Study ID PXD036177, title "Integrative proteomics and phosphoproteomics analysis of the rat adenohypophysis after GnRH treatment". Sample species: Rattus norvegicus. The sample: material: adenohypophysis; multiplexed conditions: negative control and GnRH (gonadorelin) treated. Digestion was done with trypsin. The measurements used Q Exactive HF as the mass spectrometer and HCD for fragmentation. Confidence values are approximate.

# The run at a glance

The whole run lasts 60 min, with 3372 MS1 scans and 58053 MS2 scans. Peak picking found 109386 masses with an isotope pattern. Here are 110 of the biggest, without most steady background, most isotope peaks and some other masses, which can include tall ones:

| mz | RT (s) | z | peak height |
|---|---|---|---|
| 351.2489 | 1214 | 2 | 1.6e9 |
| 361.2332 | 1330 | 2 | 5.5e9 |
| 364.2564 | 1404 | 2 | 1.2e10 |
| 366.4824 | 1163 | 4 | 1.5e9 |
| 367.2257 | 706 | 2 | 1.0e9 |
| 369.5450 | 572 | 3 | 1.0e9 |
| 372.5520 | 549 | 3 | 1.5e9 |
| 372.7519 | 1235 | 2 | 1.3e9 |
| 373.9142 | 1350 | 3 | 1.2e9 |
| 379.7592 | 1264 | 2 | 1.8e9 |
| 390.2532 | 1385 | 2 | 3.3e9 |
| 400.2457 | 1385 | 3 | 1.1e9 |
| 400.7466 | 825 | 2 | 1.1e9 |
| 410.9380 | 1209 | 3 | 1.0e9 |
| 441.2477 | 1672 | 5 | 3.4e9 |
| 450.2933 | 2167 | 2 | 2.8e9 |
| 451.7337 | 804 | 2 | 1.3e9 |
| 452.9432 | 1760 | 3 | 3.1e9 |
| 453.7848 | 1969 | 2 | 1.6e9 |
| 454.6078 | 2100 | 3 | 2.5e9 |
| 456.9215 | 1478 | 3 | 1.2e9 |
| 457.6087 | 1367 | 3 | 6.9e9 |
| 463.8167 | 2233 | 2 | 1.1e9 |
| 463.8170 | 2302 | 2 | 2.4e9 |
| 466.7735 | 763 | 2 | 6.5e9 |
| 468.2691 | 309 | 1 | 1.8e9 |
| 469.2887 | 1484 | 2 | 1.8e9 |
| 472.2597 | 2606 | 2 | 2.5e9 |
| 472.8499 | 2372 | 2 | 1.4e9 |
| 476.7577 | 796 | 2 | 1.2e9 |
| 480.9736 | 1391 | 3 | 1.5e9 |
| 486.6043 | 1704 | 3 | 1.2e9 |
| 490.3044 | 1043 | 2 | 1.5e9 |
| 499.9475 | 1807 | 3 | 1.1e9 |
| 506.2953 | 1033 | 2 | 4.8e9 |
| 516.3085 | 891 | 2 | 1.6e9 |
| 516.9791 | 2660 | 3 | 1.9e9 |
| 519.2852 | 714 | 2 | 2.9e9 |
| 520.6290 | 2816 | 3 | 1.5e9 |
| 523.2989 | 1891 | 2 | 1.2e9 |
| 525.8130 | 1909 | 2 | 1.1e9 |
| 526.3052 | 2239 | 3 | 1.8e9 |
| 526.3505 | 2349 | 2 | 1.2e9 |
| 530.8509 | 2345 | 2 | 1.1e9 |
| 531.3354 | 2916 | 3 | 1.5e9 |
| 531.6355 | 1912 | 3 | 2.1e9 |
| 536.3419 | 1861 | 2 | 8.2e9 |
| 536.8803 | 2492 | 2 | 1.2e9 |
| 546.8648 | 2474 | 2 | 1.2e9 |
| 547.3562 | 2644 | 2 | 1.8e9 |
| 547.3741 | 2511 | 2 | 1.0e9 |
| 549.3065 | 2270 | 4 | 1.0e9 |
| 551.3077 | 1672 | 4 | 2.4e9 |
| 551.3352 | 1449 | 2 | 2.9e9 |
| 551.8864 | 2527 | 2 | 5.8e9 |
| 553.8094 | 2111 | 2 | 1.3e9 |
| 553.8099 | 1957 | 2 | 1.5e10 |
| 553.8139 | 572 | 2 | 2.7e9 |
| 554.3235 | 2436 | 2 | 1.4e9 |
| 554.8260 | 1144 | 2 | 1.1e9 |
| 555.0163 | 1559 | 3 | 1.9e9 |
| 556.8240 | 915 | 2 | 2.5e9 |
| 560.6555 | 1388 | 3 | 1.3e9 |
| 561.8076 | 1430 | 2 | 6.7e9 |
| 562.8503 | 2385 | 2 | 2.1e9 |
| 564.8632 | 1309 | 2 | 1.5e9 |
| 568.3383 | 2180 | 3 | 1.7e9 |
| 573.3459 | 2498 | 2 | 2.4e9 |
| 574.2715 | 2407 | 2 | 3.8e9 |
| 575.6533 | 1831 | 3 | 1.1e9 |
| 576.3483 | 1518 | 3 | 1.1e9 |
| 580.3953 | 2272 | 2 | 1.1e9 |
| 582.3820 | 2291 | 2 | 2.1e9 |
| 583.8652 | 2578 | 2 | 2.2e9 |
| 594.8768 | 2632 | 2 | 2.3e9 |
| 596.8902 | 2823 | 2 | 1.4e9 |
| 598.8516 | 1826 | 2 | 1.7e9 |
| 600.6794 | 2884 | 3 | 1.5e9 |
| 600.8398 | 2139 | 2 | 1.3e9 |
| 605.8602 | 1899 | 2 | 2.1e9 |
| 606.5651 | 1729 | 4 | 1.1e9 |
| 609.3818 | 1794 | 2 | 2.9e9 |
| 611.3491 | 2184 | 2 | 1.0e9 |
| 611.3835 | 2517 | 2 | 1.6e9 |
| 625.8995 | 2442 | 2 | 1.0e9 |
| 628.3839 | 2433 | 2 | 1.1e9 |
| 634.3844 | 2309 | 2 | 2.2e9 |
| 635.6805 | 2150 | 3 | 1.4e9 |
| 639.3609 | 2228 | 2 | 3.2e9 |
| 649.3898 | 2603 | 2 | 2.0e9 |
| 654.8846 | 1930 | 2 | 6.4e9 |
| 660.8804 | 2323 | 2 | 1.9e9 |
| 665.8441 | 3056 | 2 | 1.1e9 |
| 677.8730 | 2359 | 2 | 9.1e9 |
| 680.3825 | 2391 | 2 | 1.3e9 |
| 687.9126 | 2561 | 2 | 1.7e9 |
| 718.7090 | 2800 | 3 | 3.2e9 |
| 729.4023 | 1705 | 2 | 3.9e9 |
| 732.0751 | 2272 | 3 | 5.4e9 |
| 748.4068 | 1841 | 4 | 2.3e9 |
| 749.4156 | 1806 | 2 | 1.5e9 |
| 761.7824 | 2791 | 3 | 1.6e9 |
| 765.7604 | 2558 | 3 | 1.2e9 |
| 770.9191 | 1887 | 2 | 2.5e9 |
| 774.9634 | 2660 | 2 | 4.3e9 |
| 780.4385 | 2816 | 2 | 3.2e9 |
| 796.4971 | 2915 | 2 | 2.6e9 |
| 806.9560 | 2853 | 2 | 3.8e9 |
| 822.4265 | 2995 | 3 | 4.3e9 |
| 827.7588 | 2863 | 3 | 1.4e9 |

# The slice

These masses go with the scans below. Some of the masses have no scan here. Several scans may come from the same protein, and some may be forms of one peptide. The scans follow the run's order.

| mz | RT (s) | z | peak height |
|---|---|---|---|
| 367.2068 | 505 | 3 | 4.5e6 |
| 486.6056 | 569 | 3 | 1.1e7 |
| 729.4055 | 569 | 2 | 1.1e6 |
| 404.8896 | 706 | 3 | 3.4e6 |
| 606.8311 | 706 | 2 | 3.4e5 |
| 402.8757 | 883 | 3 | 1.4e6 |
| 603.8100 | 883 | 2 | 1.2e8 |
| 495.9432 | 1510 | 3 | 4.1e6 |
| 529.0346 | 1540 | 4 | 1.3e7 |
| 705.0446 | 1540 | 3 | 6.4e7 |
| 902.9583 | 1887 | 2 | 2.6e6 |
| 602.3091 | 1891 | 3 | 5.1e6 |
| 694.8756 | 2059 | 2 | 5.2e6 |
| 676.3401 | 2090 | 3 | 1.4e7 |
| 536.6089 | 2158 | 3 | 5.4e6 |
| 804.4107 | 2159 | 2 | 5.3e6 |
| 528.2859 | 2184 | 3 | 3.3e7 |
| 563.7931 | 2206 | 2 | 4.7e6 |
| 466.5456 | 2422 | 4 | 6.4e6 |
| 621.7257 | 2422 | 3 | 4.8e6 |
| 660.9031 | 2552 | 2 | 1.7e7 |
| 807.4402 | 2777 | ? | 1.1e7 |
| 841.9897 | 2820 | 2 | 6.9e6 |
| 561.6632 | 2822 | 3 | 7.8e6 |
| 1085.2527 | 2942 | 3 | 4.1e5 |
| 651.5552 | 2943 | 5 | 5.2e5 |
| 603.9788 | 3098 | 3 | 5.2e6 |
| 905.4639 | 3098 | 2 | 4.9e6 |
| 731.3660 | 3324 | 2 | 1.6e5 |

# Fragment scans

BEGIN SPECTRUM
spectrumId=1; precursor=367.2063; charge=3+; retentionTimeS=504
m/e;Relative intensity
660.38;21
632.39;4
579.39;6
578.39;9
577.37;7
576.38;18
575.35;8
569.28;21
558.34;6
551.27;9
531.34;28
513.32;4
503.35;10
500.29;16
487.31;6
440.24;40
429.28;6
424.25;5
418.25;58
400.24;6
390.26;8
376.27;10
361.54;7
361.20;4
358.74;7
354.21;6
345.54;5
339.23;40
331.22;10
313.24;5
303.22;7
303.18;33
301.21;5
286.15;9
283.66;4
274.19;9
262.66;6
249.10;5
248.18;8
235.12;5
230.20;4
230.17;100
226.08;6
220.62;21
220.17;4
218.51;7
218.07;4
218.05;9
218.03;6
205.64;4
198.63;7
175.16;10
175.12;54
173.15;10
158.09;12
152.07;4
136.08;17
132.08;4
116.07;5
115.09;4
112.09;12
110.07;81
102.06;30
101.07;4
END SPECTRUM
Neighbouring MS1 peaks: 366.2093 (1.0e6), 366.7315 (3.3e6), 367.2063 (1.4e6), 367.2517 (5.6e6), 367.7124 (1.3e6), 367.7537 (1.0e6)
Interpreted peaks: Q immonium (101.07), E immonium (102.06), H immonium (110.07), R-NH3 immonium (112.09), y1-NH3 (158.09), y1 (175.12), y3++ (220.62), tag ion (230.17), y2-NH3 (286.15), y2 (303.18), a1 (303.22), b1 (331.22), precursor-H2O+++ (361.20), a2 (390.26), b2-H2O (400.24), b2 (418.25), y3 (440.24), a3 (503.35), b3-H2O (513.32), b3 (531.34), y4-H2O (551.27), y4 (569.28), a4 (632.39), b4 (660.38)
Possible peptides:
- (+229.16)-TSLEHQR | 0.99

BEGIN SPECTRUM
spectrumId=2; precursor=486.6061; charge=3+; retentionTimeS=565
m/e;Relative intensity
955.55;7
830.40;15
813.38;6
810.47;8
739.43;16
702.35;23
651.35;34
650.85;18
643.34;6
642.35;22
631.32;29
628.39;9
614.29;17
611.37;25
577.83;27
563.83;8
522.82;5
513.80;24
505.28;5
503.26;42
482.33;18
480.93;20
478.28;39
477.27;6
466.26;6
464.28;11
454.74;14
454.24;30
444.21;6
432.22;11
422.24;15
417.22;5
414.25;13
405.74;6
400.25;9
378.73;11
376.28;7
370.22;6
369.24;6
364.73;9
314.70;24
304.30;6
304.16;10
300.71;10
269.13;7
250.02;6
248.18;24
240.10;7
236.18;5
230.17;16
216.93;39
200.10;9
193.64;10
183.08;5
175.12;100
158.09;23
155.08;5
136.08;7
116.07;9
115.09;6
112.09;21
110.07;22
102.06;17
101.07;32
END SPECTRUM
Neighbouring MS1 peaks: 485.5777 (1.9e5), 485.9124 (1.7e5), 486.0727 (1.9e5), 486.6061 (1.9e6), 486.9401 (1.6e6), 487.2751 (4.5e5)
Interpreted peaks: Q immonium (101.07), E immonium (102.06), R-NH3 immonium (112.09), y1-NH3 (158.09), y1 (175.12), b1++ (193.64), int QA (200.10), tag ion (230.17), y2 (304.16), b3++ (314.70), b4-NH3++ (370.22), b4++ (378.73), b5-NH3++ (405.74), b5++ (414.25), y3 (432.22), b6++ (478.28), precursor-NH3+++ (480.93), b2-NH3 (482.33), y4 (503.26), b7++ (513.80), b8++ (577.83), b3-NH3 (611.37), y5-NH3 (614.29), y5 (631.32), b9++ (642.35), y6 (702.35), b4-NH3 (739.43), b5-NH3 (810.47), y7-NH3 (813.38), y7 (830.40), b6 (955.55)
Possible peptides:
- (+229.16)-RLEQAQAQER | 0.99

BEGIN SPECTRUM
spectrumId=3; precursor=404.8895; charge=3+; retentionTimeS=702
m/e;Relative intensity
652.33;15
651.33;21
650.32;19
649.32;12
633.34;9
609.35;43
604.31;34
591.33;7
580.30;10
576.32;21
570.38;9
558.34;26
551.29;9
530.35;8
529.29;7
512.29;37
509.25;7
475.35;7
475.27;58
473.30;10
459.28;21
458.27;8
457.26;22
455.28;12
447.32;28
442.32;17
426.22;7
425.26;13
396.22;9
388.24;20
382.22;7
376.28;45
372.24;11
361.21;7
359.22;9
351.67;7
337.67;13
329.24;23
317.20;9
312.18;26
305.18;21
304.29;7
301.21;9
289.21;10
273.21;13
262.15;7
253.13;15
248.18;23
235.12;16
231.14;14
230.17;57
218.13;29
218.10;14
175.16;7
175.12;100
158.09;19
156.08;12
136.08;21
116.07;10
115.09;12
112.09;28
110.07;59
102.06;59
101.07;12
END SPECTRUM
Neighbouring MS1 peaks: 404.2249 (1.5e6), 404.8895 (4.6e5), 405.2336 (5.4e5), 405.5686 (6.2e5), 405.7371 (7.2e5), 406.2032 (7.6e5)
Interpreted peaks: E immonium (102.06), H immonium (110.07), R-NH3 immonium (112.09), y1-NH3 (158.09), y1 (175.12), tag ion (230.17), a1 (289.21), y5++ (305.18), y2 (312.18), b1 (317.20), b2 (388.24), y3 (425.26), b3-H2O (457.26), b3 (475.27), y4 (512.29), a4 (576.32), b4 (604.31), y5 (609.35)
Possible peptides:
- (+229.16)-SASEPSLHR | 0.99

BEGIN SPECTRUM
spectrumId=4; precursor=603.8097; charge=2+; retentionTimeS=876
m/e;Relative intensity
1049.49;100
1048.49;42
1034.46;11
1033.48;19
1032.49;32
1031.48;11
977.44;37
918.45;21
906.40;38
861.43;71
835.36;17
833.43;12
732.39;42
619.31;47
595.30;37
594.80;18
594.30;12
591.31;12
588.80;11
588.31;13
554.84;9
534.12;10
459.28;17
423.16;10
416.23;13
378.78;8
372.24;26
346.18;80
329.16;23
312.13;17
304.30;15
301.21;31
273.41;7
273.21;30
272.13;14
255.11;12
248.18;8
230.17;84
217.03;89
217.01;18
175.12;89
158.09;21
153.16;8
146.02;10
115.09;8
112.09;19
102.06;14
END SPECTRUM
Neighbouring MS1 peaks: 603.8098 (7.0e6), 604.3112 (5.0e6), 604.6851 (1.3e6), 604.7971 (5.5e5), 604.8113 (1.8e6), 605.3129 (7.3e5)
Interpreted peaks: E immonium (102.06), R-NH3 immonium (112.09), y1-NH3 (158.09), y1 (175.12), tag ion (230.17), y2-NH3 (272.13), a1 (273.21), b1 (301.21), y3-NH3 (329.16), y3 (346.18), b2 (372.24), b3 (459.28), y5 (588.31), a4 (591.31), precursor-H2O++ (594.80), precursor-NH3++ (595.30), b4 (619.31), b5 (732.39), y7 (835.36), b6 (861.43), y8 (906.40), b7 (918.45), b8 (1032.49)
Possible peptides:
- (+229.16)-AASC(+57.02)LEGNR | 0.99

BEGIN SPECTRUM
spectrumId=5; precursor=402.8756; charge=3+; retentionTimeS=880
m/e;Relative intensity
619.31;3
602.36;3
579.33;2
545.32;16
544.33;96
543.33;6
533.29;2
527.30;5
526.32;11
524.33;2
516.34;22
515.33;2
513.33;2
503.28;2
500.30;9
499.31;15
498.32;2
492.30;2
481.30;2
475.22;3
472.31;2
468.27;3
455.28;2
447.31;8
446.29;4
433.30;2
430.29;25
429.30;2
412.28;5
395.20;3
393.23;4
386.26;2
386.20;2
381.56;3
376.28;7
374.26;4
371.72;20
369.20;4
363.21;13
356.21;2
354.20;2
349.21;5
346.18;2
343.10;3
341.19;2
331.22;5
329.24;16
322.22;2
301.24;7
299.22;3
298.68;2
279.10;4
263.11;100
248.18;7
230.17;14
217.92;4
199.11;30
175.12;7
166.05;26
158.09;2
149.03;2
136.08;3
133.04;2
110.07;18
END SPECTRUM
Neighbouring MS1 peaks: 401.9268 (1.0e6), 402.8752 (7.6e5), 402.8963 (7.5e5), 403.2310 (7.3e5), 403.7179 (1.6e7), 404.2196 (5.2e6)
Same neutral mass as scan 4, in a different charge state and at about the same time. The peaks in common include scan 4's b4, y1 and y3.
Interpreted peaks: C(cam) immonium (133.04), y1-NH3 (158.09), y1 (175.12), tag ion (230.17), y3 (346.18), y4 (475.22), b4 (619.31)
Possible peptides:
- (+229.16)-AASC(+57.02)LEGNR | 0.90

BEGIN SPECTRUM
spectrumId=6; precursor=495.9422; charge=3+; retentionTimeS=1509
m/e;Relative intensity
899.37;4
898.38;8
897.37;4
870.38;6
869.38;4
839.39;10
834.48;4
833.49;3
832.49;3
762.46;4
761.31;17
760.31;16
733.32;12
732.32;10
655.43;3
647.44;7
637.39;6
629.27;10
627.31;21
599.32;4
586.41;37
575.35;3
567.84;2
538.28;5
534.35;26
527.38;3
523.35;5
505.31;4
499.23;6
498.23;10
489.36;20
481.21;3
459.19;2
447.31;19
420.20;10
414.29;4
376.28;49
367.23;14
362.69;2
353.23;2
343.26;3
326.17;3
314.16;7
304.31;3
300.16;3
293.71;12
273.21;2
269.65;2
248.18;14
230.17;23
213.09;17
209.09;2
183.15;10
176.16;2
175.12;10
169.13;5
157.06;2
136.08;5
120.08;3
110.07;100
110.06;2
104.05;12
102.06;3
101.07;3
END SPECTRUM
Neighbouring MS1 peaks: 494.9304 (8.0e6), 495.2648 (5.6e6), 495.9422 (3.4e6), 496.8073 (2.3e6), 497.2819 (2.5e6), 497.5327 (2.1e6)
Interpreted peaks: E immonium (102.06), M immonium (104.05), H immonium (110.07), int PD (213.09), tag ion (230.17), b3++ (314.16), int PDL (326.17), b4++ (362.69), b1 (367.23), y1 (376.28), b5++ (420.20), y2 (447.31), y3 (534.35), a3 (599.32), b3 (627.31), y5 (762.46), b5 (839.39)
Possible peptides:
- (+229.16)-HMEPDLSAK(+229.16) | 0.99

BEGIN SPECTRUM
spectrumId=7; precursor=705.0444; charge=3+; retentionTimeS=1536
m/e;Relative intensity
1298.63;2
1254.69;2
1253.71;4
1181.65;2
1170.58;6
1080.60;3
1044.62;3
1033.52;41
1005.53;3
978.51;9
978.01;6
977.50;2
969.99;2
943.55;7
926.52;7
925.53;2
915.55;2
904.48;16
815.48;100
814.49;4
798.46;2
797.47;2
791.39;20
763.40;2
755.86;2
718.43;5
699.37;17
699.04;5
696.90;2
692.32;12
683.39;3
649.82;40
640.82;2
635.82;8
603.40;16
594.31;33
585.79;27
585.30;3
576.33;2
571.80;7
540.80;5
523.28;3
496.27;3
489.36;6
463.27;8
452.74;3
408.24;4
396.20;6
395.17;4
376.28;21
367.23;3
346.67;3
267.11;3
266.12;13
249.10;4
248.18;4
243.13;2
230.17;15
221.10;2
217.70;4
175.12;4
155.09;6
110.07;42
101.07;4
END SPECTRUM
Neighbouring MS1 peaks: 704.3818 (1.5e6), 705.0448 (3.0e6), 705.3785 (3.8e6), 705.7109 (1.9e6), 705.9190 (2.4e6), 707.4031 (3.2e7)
Interpreted peaks: Q immonium (101.07), H immonium (110.07), tag ion (230.17), int LE (243.13), int HQ (266.12), y1 (376.28), int EHQ (395.17), y5++ (408.24), y6-H2O++ (463.27), y2 (489.36), y7++ (540.80), b8++ (585.79), y3 (603.40), b9-H2O++ (640.82), b9++ (649.82), b4 (692.32), precursor-H2O+++ (699.04), precursor-NH3+++ (699.37), y4 (718.43), b11++ (755.86), a5 (763.40), b5 (791.39), y5-H2O (797.47), y5-NH3 (798.46), y5 (815.48), b6 (904.48), y6-H2O (925.53), y6-NH3 (926.52), y6 (943.55), a7 (1005.53), b7 (1033.52), y7 (1080.60), b8 (1170.58), b9 (1298.63)
Possible peptides:
- (+229.16)-SC(+57.02)SQVLEHQPDNIK(+229.16) | 0.99

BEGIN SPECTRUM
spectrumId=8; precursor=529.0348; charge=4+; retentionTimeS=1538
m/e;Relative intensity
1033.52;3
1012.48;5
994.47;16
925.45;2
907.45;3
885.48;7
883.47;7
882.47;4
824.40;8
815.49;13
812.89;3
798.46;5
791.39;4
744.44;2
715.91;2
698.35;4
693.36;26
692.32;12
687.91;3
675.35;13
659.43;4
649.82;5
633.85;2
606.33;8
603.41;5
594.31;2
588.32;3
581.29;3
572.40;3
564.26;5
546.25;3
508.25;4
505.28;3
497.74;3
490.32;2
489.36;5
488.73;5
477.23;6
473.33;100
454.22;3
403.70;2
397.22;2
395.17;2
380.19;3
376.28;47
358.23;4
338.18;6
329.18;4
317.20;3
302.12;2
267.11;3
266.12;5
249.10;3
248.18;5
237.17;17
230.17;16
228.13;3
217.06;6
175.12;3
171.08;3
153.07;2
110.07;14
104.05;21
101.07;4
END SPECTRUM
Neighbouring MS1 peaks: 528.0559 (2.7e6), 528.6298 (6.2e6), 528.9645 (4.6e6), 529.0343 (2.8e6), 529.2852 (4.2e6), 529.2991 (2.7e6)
The same neutral mass as scan 7, at another charge and at about the same time. Recurring here: scan 7's b4, b5, b7, b9++, y1, y2, y3 and y5.
Interpreted peaks: Q immonium (101.07), H immonium (110.07), tag ion (230.17), b1 (317.20), y1 (376.28), int LEH (380.19), int EHQ (395.17), b2 (477.23), y2 (489.36), b3-H2O (546.25), b3 (564.26), y3 (603.41), b9++ (649.82), b4 (692.32), b10++ (698.35), b5 (791.39), y5-NH3 (798.46), b12++ (812.89), y5 (815.49), b7 (1033.52)
Possible peptides:
- (+229.16)-SC(+57.02)SQVLEHQPDNIK(+229.16) | 0.99

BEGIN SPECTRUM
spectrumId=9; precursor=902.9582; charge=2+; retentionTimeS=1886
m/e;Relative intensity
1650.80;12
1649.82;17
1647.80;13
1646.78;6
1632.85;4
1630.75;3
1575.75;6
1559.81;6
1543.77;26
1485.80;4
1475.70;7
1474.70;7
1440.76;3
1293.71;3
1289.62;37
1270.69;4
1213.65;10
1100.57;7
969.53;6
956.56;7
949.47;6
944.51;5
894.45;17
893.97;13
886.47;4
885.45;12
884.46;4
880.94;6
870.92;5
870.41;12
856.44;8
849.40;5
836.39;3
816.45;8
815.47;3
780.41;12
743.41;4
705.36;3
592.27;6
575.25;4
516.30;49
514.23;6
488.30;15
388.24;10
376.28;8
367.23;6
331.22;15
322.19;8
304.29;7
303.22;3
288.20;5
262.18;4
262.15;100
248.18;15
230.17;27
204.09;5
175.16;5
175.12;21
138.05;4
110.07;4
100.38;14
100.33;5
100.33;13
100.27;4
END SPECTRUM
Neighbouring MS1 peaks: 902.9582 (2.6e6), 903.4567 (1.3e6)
Interpreted peaks: y1 (175.12), tag ion (230.17), y2 (262.15), a1 (303.22), b1 (331.22), b2 (388.24), a3 (488.30), b3 (516.30), y6-NH3 (575.25), y6 (592.27), y7 (705.36), y8 (836.39), b7 (856.44), precursor-H2O++ (893.97), precursor-NH3++ (894.45), y9 (949.47), b8 (969.53), b9 (1100.57), b10 (1213.65), y13 (1289.62), y15 (1474.70), y15 isotope (1475.70), b14 (1543.77)
Possible peptides:
- (+229.16)-TGQPGGELMLGGTDSR | 0.99

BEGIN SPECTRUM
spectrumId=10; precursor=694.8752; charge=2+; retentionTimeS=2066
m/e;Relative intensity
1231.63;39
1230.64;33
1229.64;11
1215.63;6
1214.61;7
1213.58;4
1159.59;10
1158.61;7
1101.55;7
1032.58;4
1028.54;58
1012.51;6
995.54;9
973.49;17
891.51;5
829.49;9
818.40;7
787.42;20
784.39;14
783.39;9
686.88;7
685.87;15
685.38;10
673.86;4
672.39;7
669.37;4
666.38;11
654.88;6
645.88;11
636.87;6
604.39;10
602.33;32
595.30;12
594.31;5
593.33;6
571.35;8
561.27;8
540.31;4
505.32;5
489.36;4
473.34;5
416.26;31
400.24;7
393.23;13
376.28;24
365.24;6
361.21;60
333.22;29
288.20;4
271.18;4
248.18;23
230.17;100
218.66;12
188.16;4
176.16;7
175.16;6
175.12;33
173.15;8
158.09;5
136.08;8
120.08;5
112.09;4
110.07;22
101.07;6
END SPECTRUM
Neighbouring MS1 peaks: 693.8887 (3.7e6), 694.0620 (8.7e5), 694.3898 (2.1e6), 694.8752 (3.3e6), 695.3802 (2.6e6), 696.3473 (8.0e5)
Interpreted peaks: Q immonium (101.07), R-NH3 immonium (112.09), y1-NH3 (158.09), y1 (175.12), tag ion (230.17), y2-NH3 (271.18), y2 (288.20), a1 (333.22), b1 (361.21), y3 (416.26), b3 (571.35), y5 (602.33), b4 (672.39), precursor-H2O++ (685.87), b5 (787.42), y7 (818.40), b7 (973.49), y9 (1028.54), b8 (1101.55), b9 (1214.61)
Possible peptides:
- (+229.16)-MPITDADQIR | 0.99

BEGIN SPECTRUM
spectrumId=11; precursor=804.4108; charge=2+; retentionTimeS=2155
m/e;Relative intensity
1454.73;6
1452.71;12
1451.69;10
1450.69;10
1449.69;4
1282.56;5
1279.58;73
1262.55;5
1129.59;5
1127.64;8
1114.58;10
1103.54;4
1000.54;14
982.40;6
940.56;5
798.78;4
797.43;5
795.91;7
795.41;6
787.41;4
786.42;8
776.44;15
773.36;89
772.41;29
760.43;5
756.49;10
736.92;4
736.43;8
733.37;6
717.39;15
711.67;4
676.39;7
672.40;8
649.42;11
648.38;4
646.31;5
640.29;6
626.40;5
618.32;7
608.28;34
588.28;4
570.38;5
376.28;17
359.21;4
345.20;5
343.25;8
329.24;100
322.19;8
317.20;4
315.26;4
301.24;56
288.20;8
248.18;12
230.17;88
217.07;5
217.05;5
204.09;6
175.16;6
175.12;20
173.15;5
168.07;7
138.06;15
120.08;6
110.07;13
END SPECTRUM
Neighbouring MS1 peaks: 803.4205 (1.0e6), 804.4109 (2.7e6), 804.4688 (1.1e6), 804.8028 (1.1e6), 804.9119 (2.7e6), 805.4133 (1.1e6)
Interpreted peaks: y1 (175.12), tag ion (230.17), a1 (301.24), b1 (329.24), y5 (608.28), b4 (626.40), y11++ (640.29), precursor-H2O++ (795.41), precursor-H2O++ isotope (795.91), y8 (982.40), b7 (1000.54), y11-NH3 (1262.55), y11 (1279.58)
Possible peptides:
- (+229.16)-VPTVC(+57.02)VDMSTNR | 0.90

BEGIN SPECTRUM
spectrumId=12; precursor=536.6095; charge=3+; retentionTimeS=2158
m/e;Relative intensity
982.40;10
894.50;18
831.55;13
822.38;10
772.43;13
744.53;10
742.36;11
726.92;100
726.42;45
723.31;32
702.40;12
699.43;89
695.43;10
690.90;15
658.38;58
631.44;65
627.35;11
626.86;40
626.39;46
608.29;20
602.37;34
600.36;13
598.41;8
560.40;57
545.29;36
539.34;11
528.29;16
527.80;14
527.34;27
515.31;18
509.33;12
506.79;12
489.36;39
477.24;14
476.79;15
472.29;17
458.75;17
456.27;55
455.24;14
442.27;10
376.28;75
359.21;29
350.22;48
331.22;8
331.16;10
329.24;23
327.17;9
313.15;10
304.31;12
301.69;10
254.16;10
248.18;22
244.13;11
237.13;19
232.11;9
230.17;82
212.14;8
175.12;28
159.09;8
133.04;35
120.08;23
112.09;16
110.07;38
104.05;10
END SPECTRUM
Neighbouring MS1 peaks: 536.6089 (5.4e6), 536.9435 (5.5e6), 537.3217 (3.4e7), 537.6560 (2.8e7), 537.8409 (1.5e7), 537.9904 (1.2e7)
The same neutral mass as scan 11, at another charge and at about the same time. Recurring here: scan 11's b1, y1, y5 and y8.
Interpreted peaks: M immonium (104.05), R-NH3 immonium (112.09), C(cam) immonium (133.04), y1 (175.12), tag ion (230.17), b1 (329.24), y4 (477.24), b3-H2O (509.33), b3 (527.34), y5 (608.29), y6 (723.31), y7 (822.38), y8 (982.40)
Possible peptides:
- (+229.16)-VPTVC(+57.02)VDMSTNR | 0.90

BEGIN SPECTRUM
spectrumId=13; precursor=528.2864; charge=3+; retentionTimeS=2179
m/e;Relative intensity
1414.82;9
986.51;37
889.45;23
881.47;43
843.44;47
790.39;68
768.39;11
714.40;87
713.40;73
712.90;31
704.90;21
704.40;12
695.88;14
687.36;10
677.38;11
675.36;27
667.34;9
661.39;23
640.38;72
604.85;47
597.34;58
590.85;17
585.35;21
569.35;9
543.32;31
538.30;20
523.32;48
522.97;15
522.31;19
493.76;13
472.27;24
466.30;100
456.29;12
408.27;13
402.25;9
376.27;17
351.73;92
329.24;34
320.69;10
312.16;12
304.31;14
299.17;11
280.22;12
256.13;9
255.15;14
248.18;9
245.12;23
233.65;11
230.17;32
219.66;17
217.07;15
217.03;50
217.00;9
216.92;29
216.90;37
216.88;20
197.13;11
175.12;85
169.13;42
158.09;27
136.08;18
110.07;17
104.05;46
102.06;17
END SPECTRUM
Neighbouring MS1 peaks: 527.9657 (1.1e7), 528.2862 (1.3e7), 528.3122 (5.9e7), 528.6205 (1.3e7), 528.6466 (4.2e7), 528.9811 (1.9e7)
Interpreted peaks: M immonium (104.05), H immonium (110.07), y1-NH3 (158.09), y1 (175.12), tag ion (230.17), b2++ (233.65), b3++ (299.17), int PVD (312.16), b1 (329.24), y3 (402.25), b2 (466.30), y8++ (493.76), a3 (569.35), b3 (597.34), y5 (675.36), y6 (790.39), y7 (889.45), y8 (986.51)
Possible peptides:
- (+229.16)-VHMPVDC(+57.02)INIR | 0.99

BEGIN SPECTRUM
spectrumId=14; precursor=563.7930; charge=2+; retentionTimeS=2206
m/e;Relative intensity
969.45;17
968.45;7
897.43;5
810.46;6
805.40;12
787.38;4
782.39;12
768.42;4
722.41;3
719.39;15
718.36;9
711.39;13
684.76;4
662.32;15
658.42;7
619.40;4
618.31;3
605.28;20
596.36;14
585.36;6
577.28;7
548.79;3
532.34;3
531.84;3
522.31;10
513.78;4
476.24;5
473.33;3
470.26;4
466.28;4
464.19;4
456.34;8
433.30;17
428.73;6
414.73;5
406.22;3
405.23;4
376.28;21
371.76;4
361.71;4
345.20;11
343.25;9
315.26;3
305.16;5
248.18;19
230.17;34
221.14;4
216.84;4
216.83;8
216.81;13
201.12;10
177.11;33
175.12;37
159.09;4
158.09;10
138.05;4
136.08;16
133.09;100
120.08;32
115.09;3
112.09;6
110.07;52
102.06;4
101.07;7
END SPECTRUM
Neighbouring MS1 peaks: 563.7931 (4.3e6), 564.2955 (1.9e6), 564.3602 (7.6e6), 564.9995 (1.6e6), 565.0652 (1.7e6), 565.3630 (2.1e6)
Interpreted peaks: E immonium (102.06), R-NH3 immonium (112.09), F immonium (120.08), y1-NH3 (158.09), y1 (175.12), tag ion (230.17), y2-NH3 (305.16), b1 (345.20), b2 (476.24), y4 (522.31), a3 (577.28), b3 (605.28), b4 (718.36), y6 (782.39), b5-H2O (787.38), b5 (805.40)
Possible peptides:
- (+229.16)-DMEISFR | 0.99

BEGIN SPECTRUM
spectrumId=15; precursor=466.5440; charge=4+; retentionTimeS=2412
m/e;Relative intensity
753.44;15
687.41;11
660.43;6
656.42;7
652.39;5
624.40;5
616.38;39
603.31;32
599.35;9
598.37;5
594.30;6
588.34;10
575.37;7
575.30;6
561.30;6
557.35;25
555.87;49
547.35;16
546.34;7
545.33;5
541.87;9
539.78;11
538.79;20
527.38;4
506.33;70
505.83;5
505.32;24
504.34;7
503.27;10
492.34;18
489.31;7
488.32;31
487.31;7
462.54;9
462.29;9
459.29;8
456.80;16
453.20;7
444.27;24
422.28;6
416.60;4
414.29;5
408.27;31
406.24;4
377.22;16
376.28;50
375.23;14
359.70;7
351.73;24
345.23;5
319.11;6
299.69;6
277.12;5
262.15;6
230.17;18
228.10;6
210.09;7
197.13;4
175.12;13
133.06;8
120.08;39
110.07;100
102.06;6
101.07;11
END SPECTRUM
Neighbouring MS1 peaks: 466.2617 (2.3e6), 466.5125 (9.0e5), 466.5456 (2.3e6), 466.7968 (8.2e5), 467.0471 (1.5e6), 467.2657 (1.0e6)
Interpreted peaks: Q immonium (101.07), H immonium (110.07), y1 (175.12), int PV (197.13), tag ion (230.17), y2 (262.15), y5-H2O++ (299.69), b2++ (351.73), y3 (375.23), y6++ (377.22), b3++ (408.27), b7+++ (416.60), b4++ (456.80), b8+++ (459.29), precursor-NH3++++ (462.29), precursor-NH3++++ isotope (462.54), y4 (488.32), b5++ (506.33), b6++ (555.87), y5-H2O (598.37), y5-NH3 (599.35), y5 (616.38), b7++ (624.40), y6 (753.44)
Possible peptides:
- (+229.16)-K(+229.16)DIPVVHQLLSR | 0.99

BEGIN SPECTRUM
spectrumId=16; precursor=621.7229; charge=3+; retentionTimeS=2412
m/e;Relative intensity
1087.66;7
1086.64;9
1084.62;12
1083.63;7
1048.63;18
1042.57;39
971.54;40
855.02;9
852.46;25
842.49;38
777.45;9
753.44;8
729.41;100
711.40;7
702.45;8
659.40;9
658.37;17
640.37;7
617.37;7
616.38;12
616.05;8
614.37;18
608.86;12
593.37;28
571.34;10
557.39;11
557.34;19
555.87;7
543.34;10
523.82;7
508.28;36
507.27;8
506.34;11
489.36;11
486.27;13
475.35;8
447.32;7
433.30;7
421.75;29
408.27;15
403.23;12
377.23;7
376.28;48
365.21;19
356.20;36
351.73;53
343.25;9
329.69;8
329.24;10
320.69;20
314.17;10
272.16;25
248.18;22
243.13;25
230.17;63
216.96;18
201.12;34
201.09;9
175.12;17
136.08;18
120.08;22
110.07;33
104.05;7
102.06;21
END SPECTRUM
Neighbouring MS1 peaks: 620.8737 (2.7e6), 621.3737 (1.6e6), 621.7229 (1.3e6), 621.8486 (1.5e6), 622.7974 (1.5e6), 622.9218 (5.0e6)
Same neutral mass as scan 15, in a different charge state and at about the same time. The peaks in common include scan 15's b2++, b3++, b5++, b6++, y1, y5, y6 and y6++.
Interpreted peaks: H immonium (110.07), y1 (175.12), tag ion (230.17), b2++ (351.73), y6++ (377.23), b3++ (408.27), b5++ (506.34), b6++ (555.87), precursor-NH3+++ (616.05), y5 (616.38), b2 (702.45), y6 (753.44), y9 (1048.63)
Possible peptides:
- (+229.16)-K(+229.16)DIPVVHQLLSR | 0.95

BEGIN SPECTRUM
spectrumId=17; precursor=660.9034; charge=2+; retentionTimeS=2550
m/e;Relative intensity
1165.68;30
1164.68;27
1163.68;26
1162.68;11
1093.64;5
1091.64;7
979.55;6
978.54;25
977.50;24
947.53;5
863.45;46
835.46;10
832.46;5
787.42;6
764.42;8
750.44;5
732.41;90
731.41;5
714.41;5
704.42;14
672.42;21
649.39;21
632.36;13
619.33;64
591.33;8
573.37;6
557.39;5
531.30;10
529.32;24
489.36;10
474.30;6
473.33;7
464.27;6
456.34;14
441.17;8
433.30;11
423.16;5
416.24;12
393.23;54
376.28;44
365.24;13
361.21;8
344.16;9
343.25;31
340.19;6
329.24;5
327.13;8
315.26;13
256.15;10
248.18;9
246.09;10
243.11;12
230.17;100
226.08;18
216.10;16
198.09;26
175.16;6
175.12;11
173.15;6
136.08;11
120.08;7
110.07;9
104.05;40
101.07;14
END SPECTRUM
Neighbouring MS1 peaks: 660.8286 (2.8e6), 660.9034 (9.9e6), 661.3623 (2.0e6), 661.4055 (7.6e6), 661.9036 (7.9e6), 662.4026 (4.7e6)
Interpreted peaks: tag ion (230.17), a1 (315.26), b1 (343.25), y1 (376.28), b2 (456.34), y2 (489.36), b3 (557.39), y3-NH3 (632.36), y3 (649.39), b4 (672.42), y4 (764.42)
Possible peptides:
- (+229.16)-LLTDC(+57.02)LK(+229.16) | 0.99

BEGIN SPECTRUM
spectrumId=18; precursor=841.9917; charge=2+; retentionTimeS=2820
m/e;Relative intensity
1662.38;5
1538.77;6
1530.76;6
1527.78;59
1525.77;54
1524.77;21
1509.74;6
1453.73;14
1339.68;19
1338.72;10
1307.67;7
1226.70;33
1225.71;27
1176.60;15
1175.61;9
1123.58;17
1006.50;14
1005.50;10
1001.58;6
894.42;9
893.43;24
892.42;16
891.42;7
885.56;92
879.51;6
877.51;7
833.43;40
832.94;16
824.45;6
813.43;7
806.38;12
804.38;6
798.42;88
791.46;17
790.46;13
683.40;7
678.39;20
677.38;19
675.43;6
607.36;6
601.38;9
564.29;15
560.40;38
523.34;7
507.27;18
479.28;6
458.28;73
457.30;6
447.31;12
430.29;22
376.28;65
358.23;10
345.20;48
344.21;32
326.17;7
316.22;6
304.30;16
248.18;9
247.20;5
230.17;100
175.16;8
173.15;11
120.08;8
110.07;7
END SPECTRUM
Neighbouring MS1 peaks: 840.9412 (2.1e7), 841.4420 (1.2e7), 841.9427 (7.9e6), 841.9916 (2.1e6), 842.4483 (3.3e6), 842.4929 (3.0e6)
Interpreted peaks: tag ion (230.17), int DPL (326.17), b1 (345.20), y1 (376.28), a2 (430.29), y2 (447.31), b2 (458.28), y3 (560.40), y4 (675.43), b4 (683.40), b5 (798.42), y6 (885.56), b8 (1123.58), y9 (1225.71)
Possible peptides:
- (+229.16)-DLPQDPLDLAK(+229.16) | 0.99

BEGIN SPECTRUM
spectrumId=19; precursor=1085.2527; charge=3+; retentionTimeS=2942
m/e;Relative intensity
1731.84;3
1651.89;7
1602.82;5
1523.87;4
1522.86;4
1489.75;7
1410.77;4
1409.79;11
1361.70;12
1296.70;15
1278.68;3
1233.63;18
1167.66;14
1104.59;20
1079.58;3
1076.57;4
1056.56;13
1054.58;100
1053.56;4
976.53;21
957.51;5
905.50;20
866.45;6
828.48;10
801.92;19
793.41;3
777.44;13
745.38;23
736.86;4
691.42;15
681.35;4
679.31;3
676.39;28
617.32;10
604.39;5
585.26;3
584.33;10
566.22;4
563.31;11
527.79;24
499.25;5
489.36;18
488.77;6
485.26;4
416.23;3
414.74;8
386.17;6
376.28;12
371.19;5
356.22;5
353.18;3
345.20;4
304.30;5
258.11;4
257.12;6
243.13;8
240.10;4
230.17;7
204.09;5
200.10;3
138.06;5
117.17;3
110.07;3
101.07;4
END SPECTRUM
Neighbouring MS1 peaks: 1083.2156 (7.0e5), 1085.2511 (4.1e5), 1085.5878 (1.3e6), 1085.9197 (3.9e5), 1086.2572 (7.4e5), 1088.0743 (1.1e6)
Interpreted peaks: Q immonium (101.07), H immonium (110.07), int QA (200.10), tag ion (230.17), int QE-H2O (240.10), int IE (243.13), int QQ (257.12), int QE (258.11), b1 (345.20), int QIE-H2O (353.18), int IEL (356.22), int QIE (371.19), y1 (376.28), int QEQ (386.17), y5++ (414.74), b2 (416.23), int ELLE (485.26), y2 (489.36), int EQQI (499.25), y7++ (527.79), b3 (563.31), int PEHSD (566.22), y8++ (584.33), y3 (604.39), b4 (676.39), int PEHSDI (679.31), y4 (691.42), b5 (777.44), y5 (828.48), b6 (905.50), y6 (957.51), b7 (976.53), y7 (1054.58), precursor-NH3+++ (1079.58), b8 (1104.59), y8 (1167.66), b9 (1233.63), y9-H2O (1278.68), y9 (1296.70), b10 (1361.70), y10 (1409.79), y22-H2O++ (1410.77), b11 (1489.75), y11 (1522.86), y11 isotope (1523.87), b12 (1602.82)
Possible peptides:
- (+229.16)-DAFITQAQEQQIELLEIPEHSDIK(+229.16) | 0.99

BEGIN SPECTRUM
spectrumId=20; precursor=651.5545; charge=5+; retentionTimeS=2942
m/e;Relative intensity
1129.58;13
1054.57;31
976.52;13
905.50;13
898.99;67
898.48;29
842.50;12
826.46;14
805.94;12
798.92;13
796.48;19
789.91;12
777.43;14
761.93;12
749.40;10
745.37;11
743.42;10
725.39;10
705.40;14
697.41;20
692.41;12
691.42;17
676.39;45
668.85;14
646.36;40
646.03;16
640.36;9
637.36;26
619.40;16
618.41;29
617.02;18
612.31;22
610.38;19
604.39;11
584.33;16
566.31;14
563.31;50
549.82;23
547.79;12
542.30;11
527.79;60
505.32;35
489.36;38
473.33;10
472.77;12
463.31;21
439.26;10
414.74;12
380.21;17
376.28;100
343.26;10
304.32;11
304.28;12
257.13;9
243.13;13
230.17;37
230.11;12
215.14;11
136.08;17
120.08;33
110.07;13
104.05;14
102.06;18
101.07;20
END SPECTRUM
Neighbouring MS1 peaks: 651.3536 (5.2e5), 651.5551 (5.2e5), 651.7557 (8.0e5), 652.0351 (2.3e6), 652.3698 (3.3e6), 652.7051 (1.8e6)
Same neutral mass as scan 19, in a different charge state and at about the same time. Shared peaks include scan 19's y1, y2, y3, y4, y5++, y7, y7++ and y8++.
Interpreted peaks: Q immonium (101.07), E immonium (102.06), H immonium (110.07), F immonium (120.08), tag ion (230.17), y1 (376.28), y5++ (414.74), y2 (489.36), y7++ (527.79), b3 (563.31), y8++ (584.33), y3 (604.39), b4 (676.39), y4 (691.42), y10++ (705.40), y11++ (761.93), b5 (777.43), y12++ (826.46), b6 (905.50), b7 (976.52), y7 (1054.57)
Possible peptides:
- (+229.16)-DAFITQAQEQQIELLEIPEHSDIK(+229.16) | 0.99

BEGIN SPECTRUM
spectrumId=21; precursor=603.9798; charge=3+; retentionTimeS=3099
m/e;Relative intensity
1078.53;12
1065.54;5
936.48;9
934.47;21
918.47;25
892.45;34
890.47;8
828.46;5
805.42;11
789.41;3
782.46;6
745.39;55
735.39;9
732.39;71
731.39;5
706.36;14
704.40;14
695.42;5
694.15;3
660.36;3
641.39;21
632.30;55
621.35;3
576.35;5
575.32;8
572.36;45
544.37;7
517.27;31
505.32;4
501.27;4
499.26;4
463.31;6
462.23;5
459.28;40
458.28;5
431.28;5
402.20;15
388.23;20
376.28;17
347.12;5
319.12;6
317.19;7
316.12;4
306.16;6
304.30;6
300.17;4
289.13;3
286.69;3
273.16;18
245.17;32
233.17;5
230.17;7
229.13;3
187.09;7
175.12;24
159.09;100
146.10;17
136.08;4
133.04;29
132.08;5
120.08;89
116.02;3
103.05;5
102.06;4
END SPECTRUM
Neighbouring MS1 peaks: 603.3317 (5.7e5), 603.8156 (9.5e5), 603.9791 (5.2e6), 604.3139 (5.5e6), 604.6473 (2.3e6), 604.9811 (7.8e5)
Interpreted peaks: E immonium (102.06), F immonium (120.08), C(cam) immonium (133.04), W immonium (159.09), y1 (175.12), y2-NH3 (229.13), tag ion (230.17), y3-NH3 (300.17), int DEA (316.12), y3 (317.19), int C(+57.02)W-CO (319.12), int C(+57.02)W (347.12), a3 (431.28), b3 (459.28), y5-H2O (499.26), y5 (517.27), a4 (544.37), b4 (572.36), y6 (632.30), a5 (704.40), b5 (732.39), y7 (745.39), a6 (890.47), y8 (892.45), b6 (918.47), b7 (1065.54), y9 (1078.53)
Possible peptides:
- (+229.16)-TGALC(+57.02)WFLDEAAAR | 0.99

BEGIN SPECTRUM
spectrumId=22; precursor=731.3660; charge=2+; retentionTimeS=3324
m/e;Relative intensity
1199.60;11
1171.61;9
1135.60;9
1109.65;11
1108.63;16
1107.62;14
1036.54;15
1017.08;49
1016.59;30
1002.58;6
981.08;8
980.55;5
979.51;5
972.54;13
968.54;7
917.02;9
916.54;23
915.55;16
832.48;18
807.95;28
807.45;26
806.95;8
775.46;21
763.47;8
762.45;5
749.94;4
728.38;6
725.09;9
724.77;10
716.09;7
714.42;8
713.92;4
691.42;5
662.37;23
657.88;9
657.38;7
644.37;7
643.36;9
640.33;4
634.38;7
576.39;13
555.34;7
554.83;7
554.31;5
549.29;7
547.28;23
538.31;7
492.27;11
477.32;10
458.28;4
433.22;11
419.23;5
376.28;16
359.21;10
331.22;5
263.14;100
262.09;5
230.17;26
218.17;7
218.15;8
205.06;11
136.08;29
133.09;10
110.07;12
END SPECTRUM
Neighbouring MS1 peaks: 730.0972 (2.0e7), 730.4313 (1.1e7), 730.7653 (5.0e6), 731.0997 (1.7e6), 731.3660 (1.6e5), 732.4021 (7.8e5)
Interpreted peaks: Y immonium (136.08), tag ion (230.17), int GM(+15.99)G (262.09), y2 (263.14), b2 (492.27), b3 (549.29), a4 (634.38), b4 (662.37), b5 (775.46), b6 (832.48), b8-CH4SO (972.54), b7 (979.51), b8 (1036.54), b9-CH4SO (1135.60), a9 (1171.61), b9 (1199.60)
Possible peptides:
- (+229.16)-FDGILGM(+15.99)GYPF | 0.99

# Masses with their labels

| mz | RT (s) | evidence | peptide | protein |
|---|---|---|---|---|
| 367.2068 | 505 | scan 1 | (+229.16)-TSLEHQR | Kank3 |
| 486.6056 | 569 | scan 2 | (+229.16)-RLEQAQAQER | Kank3 |
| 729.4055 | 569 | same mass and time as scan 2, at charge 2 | (+229.16)-RLEQAQAQER | Kank3 |
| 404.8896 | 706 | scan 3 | (+229.16)-SASEPSLHR | Araf (or a close relative) |
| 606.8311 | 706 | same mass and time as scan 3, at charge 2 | (+229.16)-SASEPSLHR | Araf (or a close relative) |
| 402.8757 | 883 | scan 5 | (+229.16)-AASC(+57.02)LEGNR | Pgls |
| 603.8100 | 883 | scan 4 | (+229.16)-AASC(+57.02)LEGNR | Pgls |
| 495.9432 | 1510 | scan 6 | (+229.16)-HMEPDLSAK(+229.16) | Ecsit |
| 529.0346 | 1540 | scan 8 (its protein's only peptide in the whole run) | (+229.16)-SC(+57.02)SQVLEHQPDNIK(+229.16) | Fkbp8 (rests on one peptide) |
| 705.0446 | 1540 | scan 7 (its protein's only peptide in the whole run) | (+229.16)-SC(+57.02)SQVLEHQPDNIK(+229.16) | Fkbp8 (rests on one peptide) |
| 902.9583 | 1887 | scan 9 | (+229.16)-TGQPGGELMLGGTDSR | Ctsd |
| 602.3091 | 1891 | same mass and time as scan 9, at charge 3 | (+229.16)-TGQPGGELMLGGTDSR | Ctsd |
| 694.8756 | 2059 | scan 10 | (+229.16)-MPITDADQIR | Dcaf1 |
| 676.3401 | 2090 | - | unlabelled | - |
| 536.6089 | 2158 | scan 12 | (+229.16)-VPTVC(+57.02)VDMSTNR | Araf |
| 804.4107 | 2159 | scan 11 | (+229.16)-VPTVC(+57.02)VDMSTNR | Araf |
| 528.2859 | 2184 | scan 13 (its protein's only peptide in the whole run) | (+229.16)-VHMPVDC(+57.02)INIR | Plekhb2 (rests on one peptide) |
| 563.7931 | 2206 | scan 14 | (+229.16)-DMEISFR | Dcaf1 |
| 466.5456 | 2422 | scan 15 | (+229.16)-K(+229.16)DIPVVHQLLSR | Nmt1 |
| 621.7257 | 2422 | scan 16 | (+229.16)-K(+229.16)DIPVVHQLLSR | Nmt1 |
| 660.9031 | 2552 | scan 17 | (+229.16)-LLTDC(+57.02)LK(+229.16) | Araf |
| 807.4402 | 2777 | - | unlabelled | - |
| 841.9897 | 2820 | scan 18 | (+229.16)-DLPQDPLDLAK(+229.16) | Ecsit |
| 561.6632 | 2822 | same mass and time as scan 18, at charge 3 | (+229.16)-DLPQDPLDLAK(+229.16) | Ecsit |
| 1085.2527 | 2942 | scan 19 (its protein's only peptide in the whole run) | (+229.16)-DAFITQAQEQQIELLEIPEHSDIK(+229.16) | Cwf19l1 (rests on one peptide) |
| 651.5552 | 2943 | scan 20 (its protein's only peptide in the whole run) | (+229.16)-DAFITQAQEQQIELLEIPEHSDIK(+229.16) | Cwf19l1 (rests on one peptide) |
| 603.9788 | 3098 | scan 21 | (+229.16)-TGALC(+57.02)WFLDEAAAR | Pgls |
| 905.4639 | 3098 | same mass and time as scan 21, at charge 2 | (+229.16)-TGALC(+57.02)WFLDEAAAR | Pgls |
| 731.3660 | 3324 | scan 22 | (+229.16)-FDGILGM(+15.99)GYPF | Ctsd |

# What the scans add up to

- Scans 1 and 2: 2 peptides of KN motif and ankyrin repeat domains 3 (Kank3, F7FCJ4). These scans cover residues 139-148 and 366-372 of its 818 residues.
- Scans 3, 11, 12 and 17: 3 peptides of Serine/threonine-protein kinase A-Raf (Araf, P14056). These scans cover residues 140-151, 543-549 and 578-586 of its 604 residues. 1 of the peptides could also come from a close relative.
- Scans 4, 5 and 21: 2 peptides of 6-phosphogluconolactonase (Pgls, P85971). These scans cover residues 30-38 and 232-245 of its 257 residues.
- Scans 6 and 18: 2 peptides of Evolutionarily conserved signaling intermediate in Toll pathway, mitochondrial (Ecsit, Q5XIC2). These scans cover residues 217-227 and 232-240 of its 434 residues.
- Scans 9 and 22: 2 peptides of Cathepsin D (Ctsd, P24268). These scans cover residues 190-200 and 233-248 of its 407 residues.
- Scans 10 and 14: 2 peptides of DDB1 and CUL4 associated factor 1 (Dcaf1, A0ABK0LL35). These scans cover residues 235-241 and 745-754 of its 1529 residues.